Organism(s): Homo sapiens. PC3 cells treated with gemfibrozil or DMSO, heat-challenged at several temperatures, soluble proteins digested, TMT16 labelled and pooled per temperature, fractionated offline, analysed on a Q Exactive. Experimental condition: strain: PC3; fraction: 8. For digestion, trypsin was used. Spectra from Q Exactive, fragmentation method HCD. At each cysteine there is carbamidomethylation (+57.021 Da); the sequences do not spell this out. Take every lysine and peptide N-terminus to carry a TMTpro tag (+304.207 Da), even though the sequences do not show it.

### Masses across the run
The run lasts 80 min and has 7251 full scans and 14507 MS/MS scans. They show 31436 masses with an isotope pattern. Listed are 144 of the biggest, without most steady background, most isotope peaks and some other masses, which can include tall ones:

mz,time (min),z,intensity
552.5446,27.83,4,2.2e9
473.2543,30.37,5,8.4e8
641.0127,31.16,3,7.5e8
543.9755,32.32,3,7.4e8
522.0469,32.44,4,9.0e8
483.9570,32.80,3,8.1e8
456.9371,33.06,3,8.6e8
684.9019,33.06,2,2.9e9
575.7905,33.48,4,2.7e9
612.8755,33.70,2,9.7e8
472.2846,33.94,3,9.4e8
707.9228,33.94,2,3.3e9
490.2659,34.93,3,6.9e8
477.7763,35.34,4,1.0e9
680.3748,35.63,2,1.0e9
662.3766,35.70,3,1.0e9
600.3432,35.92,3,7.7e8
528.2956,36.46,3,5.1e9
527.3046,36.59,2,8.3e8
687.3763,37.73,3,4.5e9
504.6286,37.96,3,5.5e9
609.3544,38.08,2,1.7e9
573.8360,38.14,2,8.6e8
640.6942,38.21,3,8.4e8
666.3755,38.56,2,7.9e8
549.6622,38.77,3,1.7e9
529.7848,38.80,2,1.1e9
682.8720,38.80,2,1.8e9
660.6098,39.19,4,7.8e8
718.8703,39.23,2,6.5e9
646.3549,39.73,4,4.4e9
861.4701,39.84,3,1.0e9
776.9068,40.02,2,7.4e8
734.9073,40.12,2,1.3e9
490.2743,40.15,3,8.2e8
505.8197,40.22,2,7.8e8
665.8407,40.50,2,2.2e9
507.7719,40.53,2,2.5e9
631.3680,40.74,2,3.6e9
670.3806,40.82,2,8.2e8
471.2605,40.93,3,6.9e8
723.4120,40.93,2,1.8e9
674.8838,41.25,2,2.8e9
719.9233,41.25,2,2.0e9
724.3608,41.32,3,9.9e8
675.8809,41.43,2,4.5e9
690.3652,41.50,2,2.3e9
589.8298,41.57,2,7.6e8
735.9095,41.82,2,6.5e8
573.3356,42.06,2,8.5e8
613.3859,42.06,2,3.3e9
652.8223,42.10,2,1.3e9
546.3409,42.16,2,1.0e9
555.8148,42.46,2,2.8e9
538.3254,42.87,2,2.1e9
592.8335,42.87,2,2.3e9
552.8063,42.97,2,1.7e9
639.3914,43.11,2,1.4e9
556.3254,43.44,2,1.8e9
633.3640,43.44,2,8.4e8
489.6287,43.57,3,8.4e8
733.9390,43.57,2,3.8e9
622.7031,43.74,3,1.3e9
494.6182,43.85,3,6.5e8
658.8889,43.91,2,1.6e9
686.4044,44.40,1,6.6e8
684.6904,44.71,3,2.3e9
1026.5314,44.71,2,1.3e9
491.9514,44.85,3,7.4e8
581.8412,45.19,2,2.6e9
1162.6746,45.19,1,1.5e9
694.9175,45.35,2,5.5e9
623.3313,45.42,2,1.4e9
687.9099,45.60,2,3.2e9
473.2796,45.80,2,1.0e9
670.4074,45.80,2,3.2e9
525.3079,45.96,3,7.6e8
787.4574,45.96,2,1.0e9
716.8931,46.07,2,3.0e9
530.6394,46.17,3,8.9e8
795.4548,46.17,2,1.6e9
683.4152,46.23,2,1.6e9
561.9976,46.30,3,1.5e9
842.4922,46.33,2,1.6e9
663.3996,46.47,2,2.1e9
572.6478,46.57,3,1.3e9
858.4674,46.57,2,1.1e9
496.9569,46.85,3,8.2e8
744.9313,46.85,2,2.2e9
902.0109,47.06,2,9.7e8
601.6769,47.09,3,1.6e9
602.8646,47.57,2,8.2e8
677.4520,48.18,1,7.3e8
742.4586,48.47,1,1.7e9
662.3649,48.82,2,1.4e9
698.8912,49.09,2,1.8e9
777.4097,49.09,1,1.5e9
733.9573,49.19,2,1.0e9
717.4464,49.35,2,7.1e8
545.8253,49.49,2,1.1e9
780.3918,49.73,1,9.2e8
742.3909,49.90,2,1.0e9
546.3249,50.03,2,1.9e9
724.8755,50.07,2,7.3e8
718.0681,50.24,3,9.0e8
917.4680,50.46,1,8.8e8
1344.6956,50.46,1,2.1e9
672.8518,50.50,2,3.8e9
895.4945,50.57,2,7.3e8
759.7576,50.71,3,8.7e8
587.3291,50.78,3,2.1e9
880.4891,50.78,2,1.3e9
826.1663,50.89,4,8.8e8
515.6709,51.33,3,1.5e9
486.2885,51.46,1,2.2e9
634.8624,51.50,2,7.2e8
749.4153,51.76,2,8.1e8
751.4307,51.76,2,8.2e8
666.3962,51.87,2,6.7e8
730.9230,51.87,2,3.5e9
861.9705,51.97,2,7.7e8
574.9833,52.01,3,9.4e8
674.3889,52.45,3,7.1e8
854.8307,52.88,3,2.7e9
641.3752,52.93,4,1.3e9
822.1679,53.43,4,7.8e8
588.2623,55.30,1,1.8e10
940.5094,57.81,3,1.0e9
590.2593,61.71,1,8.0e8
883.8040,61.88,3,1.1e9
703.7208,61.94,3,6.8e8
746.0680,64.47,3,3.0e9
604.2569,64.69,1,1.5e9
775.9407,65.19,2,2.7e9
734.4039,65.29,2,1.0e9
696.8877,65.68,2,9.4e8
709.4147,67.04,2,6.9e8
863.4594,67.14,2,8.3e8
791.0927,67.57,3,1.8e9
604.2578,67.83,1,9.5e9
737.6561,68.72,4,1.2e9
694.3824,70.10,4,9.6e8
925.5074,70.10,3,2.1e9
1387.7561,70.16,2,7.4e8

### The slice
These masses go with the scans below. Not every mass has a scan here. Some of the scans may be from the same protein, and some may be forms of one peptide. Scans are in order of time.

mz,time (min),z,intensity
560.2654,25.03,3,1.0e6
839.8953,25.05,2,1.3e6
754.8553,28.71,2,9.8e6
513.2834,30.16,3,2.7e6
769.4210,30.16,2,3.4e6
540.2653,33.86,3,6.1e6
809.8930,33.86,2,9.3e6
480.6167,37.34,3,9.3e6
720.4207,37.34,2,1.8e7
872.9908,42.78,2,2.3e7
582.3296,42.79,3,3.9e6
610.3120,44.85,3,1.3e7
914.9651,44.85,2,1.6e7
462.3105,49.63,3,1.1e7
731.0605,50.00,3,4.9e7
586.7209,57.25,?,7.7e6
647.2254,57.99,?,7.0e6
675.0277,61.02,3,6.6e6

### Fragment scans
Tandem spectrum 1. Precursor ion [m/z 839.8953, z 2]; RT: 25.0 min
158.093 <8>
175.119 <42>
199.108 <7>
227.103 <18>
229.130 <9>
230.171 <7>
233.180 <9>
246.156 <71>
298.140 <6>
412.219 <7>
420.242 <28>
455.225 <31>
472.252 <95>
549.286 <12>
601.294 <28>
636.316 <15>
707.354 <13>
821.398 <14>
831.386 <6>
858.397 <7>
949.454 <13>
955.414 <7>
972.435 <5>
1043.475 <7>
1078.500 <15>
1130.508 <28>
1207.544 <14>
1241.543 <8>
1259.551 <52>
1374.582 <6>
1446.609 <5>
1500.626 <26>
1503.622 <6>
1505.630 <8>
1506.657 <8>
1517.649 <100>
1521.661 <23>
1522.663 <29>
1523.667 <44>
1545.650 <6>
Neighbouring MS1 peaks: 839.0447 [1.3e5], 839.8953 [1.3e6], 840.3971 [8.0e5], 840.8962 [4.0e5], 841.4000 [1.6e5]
Candidate sequences:
1) DESANQEEPEAR, near certain
Fragment ions: y1 175.119 | y2 246.156 | y4 472.252 | y5 601.294 | y7 858.397 | y8 972.435 | y9 1043.475 | y10 1130.508 | y11 1259.551 | b1 420.242 | b2 549.286 | b3 636.316 | b4 707.354 | b5 821.398 | b6 949.454 | b7 1078.500 | b8 1207.544 | y1-NH3 158.093 | y2-NH3 229.130 | y4-NH3 455.225 | y8-NH3 955.414 | y11-H2O 1241.543 | precursor-NH3^2 831.386 | int(EP-CO) 199.108 | int(EP) 227.103 | int(PEA) 298.140

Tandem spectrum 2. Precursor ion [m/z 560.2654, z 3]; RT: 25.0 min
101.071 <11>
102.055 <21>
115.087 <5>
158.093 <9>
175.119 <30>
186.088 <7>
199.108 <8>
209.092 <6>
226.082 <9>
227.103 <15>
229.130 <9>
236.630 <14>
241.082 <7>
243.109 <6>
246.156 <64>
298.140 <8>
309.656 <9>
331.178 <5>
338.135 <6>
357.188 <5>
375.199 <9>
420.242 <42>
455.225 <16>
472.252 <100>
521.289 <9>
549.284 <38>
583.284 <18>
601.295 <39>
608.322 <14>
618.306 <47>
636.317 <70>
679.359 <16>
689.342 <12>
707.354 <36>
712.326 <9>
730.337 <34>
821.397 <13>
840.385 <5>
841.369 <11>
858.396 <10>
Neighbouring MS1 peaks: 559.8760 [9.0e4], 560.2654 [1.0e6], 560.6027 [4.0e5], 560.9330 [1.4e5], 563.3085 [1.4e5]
The same neutral mass as scan 1, in a different charge state and at about the same time. Shared peaks include that scan's b3, b4, b5, y1, y2, y4, y5 and y7.
Candidate sequences:
1) DESANQEEPEAR, near certain
Fragment ions: y1 175.119 | y2 246.156 | y3 375.199 | y4 472.252 | y4^2 236.630 | y5 601.295 | y6 730.337 | y7 858.396 | b1 420.242 | b2 549.284 | b3 636.317 | b4 707.354 | b5 821.397 | y1-NH3 158.093 | y2-NH3 229.130 | y3-H2O 357.188 | y4-NH3 455.225 | y5-H2O 583.284 | y6-H2O 712.326 | y7-H2O 840.385 | y7-NH3 841.369 | b3-H2O 618.306 | b4-H2O 689.342 | a2 521.289 | a3 608.322 | a4 679.359 | int(AN) 186.088 | int(EP-CO) 199.108 | int(EP-H2O) 209.092 | int(EP) 227.103 | int(NQ) 243.109 | int(PEA) 298.140 | Q immonium 101.071 | E immonium 102.055

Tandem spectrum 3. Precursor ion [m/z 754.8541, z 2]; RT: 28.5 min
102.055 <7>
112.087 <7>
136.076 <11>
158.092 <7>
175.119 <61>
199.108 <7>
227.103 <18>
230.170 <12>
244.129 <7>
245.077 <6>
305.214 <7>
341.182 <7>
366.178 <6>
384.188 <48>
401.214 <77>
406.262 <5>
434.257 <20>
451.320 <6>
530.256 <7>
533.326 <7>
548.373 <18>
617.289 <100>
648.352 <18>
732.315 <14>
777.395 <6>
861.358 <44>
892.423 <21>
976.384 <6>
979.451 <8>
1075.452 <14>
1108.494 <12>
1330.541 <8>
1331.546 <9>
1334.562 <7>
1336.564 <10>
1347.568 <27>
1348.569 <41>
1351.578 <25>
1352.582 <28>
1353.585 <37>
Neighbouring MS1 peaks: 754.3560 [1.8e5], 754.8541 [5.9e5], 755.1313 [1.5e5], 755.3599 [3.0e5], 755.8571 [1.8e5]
Candidate sequences:
1) EVDEDSEPER, near certain
Fragment ions: y1 175.119 | y3 401.214 | y4 530.256 | y5 617.289 | y6 732.315 | y7 861.358 | y8 976.384 | y9 1075.452 | b1 434.257 | b2 533.326 | b3 648.352 | b4 777.395 | b5 892.423 | b6 979.451 | b7 1108.494 | y1-NH3 158.092 | y3-NH3 384.188 | a1 406.262 | int(EP-CO) 199.108 | int(EP) 227.103 | int(DE) 245.077 | E immonium 102.055 | R-NH3 immonium 112.087 | tag ion 305.214

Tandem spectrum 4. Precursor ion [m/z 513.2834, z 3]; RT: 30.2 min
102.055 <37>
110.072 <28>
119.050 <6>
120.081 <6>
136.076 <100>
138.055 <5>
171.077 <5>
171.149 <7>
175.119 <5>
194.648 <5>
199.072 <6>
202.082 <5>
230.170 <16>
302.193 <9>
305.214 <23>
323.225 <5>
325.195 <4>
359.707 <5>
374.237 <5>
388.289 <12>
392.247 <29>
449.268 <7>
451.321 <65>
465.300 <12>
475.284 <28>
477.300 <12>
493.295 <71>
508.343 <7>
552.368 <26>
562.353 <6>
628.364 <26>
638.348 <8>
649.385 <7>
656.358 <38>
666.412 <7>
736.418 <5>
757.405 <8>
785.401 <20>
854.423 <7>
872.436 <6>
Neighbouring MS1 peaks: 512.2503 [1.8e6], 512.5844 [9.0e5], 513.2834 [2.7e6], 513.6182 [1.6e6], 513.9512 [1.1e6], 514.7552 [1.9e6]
Candidate sequences:
1) STYESNTK, near certain
Fragment ions: y1 451.321 | y2 552.368 | y3 666.412 | b1 392.247 | b2 493.295 | b3 656.358 | b4 785.401 | b5 872.436 | y3-NH3 649.385 | y3-NH3^2 325.195 | y4-NH3 736.418 | b2-H2O 475.284 | b3-H2O 638.348 | b5-H2O 854.423 | a2 465.300 | a3 628.364 | a4 757.405 | int(SN) 202.082 | E immonium 102.055 | Y immonium 136.076 | tag ion 305.214

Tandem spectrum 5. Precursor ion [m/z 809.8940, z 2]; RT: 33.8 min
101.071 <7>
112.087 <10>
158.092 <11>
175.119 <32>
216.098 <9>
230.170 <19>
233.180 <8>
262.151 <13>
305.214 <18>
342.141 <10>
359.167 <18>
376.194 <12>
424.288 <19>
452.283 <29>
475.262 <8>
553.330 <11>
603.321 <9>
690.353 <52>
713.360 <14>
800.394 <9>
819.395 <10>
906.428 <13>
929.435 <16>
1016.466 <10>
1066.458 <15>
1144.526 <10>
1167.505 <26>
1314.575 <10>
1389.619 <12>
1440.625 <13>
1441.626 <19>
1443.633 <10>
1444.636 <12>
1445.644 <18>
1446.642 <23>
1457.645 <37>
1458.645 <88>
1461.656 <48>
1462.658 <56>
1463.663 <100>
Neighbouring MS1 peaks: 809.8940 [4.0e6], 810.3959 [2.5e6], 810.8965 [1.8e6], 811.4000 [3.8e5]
Candidate sequences:
1) FTCSESQVNSR, near certain
Fragment ions: y1 175.119 | y2 262.151 | y3 376.194 | y4 475.262 | y5 603.321 | y6 690.353 | y7 819.395 | y8 906.428 | y9 1066.458 | y10 1167.505 | b1 452.283 | b2 553.330 | b3 713.360 | b4 800.394 | b5 929.435 | b6 1016.466 | b7 1144.526 | y1-NH3 158.092 | y3-NH3 359.167 | a1 424.288 | Q immonium 101.071 | R-NH3 immonium 112.087 | tag ion 305.214

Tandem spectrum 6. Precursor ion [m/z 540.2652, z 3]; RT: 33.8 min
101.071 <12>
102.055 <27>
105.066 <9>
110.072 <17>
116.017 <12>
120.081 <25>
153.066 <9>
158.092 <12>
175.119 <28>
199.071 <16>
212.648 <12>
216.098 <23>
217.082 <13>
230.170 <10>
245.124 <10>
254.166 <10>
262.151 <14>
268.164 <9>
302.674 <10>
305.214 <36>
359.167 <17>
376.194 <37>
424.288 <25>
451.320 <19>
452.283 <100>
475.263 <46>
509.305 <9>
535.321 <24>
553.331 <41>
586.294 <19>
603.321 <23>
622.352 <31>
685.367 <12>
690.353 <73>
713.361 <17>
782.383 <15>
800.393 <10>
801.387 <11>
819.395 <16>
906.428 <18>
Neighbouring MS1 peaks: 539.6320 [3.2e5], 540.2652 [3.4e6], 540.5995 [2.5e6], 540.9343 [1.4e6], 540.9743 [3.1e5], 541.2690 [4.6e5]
The same neutral mass as scan 5, in a different charge state and at about the same time. Recurring here: that scan's y1, y2, y3, y4, y5, y6, y7 and y8.
Candidate sequences:
1) FTCSESQVNSR, near certain
Fragment ions: y1 175.119 | y2 262.151 | y3 376.194 | y4 475.263 | y5 603.321 | y6 690.353 | y7 819.395 | y8 906.428 | b1 452.283 | b2 553.331 | b3 713.361 | b4 800.393 | y1-NH3 158.092 | y2-NH3 245.124 | y3-NH3 359.167 | y5-NH3 586.294 | y7-H2O 801.387 | b2-H2O 535.321 | b4-H2O 782.383 | a1 424.288 | a3 685.367 | int(SE-H2O) 199.071 | int(SQ) 216.098 | int(SE) 217.082 | Q immonium 101.071 | E immonium 102.055 | F immonium 120.081 | tag ion 305.214

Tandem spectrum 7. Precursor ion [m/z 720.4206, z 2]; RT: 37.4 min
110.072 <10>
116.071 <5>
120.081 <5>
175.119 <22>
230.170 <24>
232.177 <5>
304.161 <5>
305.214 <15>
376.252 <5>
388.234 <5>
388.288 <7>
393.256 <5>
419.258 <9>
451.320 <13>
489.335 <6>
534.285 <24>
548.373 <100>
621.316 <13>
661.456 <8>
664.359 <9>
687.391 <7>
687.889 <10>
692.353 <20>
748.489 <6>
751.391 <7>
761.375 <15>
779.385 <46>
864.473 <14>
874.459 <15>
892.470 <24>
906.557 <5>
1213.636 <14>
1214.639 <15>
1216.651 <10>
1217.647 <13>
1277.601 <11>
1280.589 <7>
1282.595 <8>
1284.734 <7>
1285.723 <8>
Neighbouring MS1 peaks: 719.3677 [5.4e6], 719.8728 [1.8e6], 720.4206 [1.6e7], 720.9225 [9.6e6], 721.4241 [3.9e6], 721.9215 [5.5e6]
Candidate sequences:
1) NDSASLPK, near certain
Fragment ions: y1 451.320 | y2 548.373 | y3 661.456 | y4 748.489 | y6 906.557 | b1 419.258 | b2 534.285 | b3 621.316 | b4 692.353 | b5 779.385 | b6 892.470 | b5-H2O 761.375 | b6-H2O 874.459 | a4 664.359 | a5 751.391 | a6 864.473 | tag ion 305.214

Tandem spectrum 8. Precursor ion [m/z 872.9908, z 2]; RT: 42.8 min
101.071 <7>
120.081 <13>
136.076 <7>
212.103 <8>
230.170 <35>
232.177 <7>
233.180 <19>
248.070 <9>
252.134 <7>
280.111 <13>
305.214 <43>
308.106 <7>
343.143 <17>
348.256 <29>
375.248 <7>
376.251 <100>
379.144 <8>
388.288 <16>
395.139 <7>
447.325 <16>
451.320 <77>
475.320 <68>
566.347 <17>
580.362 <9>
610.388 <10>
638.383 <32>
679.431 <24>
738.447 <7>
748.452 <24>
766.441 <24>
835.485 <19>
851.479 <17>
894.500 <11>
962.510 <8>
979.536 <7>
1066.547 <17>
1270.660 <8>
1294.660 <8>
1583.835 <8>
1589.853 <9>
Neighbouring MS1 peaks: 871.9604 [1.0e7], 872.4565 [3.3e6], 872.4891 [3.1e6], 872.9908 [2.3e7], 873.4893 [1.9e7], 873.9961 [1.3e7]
Candidate sequences:
1) AVYQQGDLDK, near certain
Fragment ions: y1 451.320 | y2 566.347 | y3 679.431 | y5 851.479 | y6 979.536 | y8 1270.660 | b1 376.251 | b2 475.320 | b3 638.383 | b4 766.441 | b5 894.500 | b7 1066.547 | b9 1294.660 | y6-NH3 962.510 | a1 348.256 | a2 447.325 | a3 610.388 | a4 738.447 | Q immonium 101.071 | Y immonium 136.076 | tag ion 305.214

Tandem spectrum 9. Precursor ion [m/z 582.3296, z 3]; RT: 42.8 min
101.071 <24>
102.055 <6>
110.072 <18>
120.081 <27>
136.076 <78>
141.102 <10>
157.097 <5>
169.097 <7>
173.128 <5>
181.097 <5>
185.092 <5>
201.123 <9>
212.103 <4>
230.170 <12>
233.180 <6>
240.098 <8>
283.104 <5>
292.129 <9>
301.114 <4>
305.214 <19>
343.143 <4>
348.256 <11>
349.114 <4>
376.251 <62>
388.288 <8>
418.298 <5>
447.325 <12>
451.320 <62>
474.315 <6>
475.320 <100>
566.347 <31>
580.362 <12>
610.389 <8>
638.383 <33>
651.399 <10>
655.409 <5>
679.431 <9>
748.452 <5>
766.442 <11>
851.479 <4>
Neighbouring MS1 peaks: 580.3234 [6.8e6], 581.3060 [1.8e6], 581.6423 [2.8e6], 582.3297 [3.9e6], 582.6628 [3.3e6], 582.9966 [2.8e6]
Same neutral mass as scan 8, at another charge and at about the same time. Shared peaks include scan 8's b1, b2, b3, b4, y1, y2, y3 and y5.
Candidate sequences:
1) AVYQQGDLDK, near certain
Fragment ions: y1 451.320 | y2 566.347 | y3 679.431 | y5 851.479 | b1 376.251 | b2 475.320 | b3 638.383 | b4 766.442 | a1 348.256 | a2 447.325 | a3 610.389 | int(YQ) 292.129 | int(QGD) 301.114 | Q immonium 101.071 | Y immonium 136.076 | tag ion 305.214

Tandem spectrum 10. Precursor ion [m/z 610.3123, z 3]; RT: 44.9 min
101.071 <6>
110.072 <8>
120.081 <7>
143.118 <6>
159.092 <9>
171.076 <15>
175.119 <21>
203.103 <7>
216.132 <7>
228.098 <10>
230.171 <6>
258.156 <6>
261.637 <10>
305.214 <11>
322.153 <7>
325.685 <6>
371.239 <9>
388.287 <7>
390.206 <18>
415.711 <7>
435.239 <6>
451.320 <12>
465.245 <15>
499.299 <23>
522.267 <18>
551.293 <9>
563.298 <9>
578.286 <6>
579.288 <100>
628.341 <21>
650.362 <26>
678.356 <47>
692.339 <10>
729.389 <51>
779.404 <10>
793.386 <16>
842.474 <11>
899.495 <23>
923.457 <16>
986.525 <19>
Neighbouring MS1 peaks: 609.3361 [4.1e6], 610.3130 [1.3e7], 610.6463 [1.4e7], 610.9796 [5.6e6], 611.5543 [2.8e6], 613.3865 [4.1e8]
Candidate sequences:
1) CGGVTSGLTEQLM[Oxidation]R, near certain
Fragment ions: y1 175.119 | y2 322.153 | y3 435.239 | y4 563.298 | y5 692.339 | y6 793.386 | b1 465.245 | b2 522.267 | b3 579.288 | b4 678.356 | b5 779.404 | b7 923.457 | y2-CH4SO 258.156 | y3-CH4SO 371.239 | y4-CH4SO 499.299 | y5-CH4SO 628.341 | y6-CH4SO 729.389 | y7-CH4SO 842.474 | y8-CH4SO 899.495 | y9-CH4SO 986.525 | a3 551.293 | a4 650.362 | Q immonium 101.071 | tag ion 305.214

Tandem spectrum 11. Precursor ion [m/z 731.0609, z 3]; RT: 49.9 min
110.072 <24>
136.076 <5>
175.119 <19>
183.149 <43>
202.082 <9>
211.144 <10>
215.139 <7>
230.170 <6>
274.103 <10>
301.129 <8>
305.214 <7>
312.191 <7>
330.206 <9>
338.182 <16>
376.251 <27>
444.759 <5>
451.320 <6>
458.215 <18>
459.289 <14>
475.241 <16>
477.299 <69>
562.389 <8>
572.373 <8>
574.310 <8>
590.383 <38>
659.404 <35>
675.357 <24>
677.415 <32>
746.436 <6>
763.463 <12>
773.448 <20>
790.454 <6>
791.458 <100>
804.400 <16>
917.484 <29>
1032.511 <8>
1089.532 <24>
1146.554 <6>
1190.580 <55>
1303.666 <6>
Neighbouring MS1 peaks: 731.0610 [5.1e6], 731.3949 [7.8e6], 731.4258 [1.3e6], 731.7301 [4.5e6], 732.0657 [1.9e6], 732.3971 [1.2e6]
Candidate sequences:
1) ATISNPITGDLETVHYR, near certain
Fragment ions: y1 175.119 | y2 338.182 | y3 475.241 | y4 574.310 | y5 675.357 | y6 804.400 | y7 917.484 | y8 1032.511 | y9 1089.532 | y10 1190.580 | y11 1303.666 | b1 376.251 | b2 477.299 | b3 590.383 | b4 677.415 | b5 791.458 | y3-NH3 458.215 | b2-H2O 459.289 | b3-H2O 572.373 | b4-H2O 659.404 | b5-H2O 773.448 | a3 562.389 | a5 763.463 | int(PI-CO) 183.149 | int(SN) 202.082 | int(PI) 211.144 | int(TI) 215.139 | int(TGD) 274.103 | int(HY) 301.129 | int(PIT) 312.191 | H immonium 110.072 | Y immonium 136.076 | tag ion 305.214

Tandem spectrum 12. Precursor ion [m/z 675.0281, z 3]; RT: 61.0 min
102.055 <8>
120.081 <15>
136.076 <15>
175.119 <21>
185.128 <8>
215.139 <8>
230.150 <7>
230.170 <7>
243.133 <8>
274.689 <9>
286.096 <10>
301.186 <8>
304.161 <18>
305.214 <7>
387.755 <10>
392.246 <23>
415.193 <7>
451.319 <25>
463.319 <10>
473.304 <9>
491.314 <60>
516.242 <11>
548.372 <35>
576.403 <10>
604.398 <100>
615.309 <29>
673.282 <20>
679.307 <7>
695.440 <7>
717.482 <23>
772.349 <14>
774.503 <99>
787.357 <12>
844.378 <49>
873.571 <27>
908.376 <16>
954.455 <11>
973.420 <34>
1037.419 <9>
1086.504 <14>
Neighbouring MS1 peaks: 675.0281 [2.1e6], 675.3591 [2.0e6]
Candidate sequences:
1) SVIIGVIEGGDVM[Oxidation]EER, near certain
Fragment ions: y1 175.119 | y2 304.161 | y5 679.307 | y8 908.376 | y9 1037.419 | b1 392.246 | b2 491.314 | b3 604.398 | b4 717.482 | b5 774.503 | b6 873.571 | y3-H2O 415.193 | y4-CH4SO 516.242 | y5-CH4SO 615.309 | y7-CH4SO 787.357 | y8-CH4SO 844.378 | y9-CH4SO 973.420 | y10-CH4SO 1086.504 | b2-H2O 473.304 | a2 463.319 | a3 576.403 | int(IE-CO) 215.139 | int(IE) 243.133 | E immonium 102.055 | tag ion 305.214

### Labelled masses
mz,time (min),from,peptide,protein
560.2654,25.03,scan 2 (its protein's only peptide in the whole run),DESANQEEPEAR,VASP (rests on one peptide)
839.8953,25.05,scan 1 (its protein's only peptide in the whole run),DESANQEEPEAR,VASP (rests on one peptide)
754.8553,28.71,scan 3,EVDEDSEPER,USP39
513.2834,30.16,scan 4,STYESNTK,TIA1
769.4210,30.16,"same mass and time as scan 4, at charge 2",STYESNTK,TIA1
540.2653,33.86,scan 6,FTCSESQVNSR,IGF2R
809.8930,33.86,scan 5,FTCSESQVNSR,IGF2R
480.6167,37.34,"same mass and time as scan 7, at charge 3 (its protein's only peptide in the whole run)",NDSASLPK,C1orf174 (rests on one peptide)
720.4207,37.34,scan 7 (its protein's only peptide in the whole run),NDSASLPK,C1orf174 (rests on one peptide)
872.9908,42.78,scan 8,AVYQQGDLDK,P4HA1
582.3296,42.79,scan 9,AVYQQGDLDK,P4HA1
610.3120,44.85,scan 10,CGGVTSGLTEQLM[Oxidation]R,TIA1
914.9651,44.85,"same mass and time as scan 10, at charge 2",CGGVTSGLTEQLM[Oxidation]R,TIA1
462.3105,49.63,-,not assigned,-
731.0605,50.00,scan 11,ATISNPITGDLETVHYR,P4HA1
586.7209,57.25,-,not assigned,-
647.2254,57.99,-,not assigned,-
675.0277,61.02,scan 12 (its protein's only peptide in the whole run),SVIIGVIEGGDVM[Oxidation]EER,QTRT2 (rests on one peptide)

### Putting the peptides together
- Scans 4 and 10: 2 peptides of Cytotoxic granule associated RNA binding protein TIA1 (TIA1, P31483). These scans cover residues 191-198 and 218-231 of its 386 residues.
- Scans 8, 9 and 11: 2 peptides of Prolyl 4-hydroxylase subunit alpha-1 (P4HA1, P13674). These scans cover residues 214-223 and 363-379 of its 534 residues.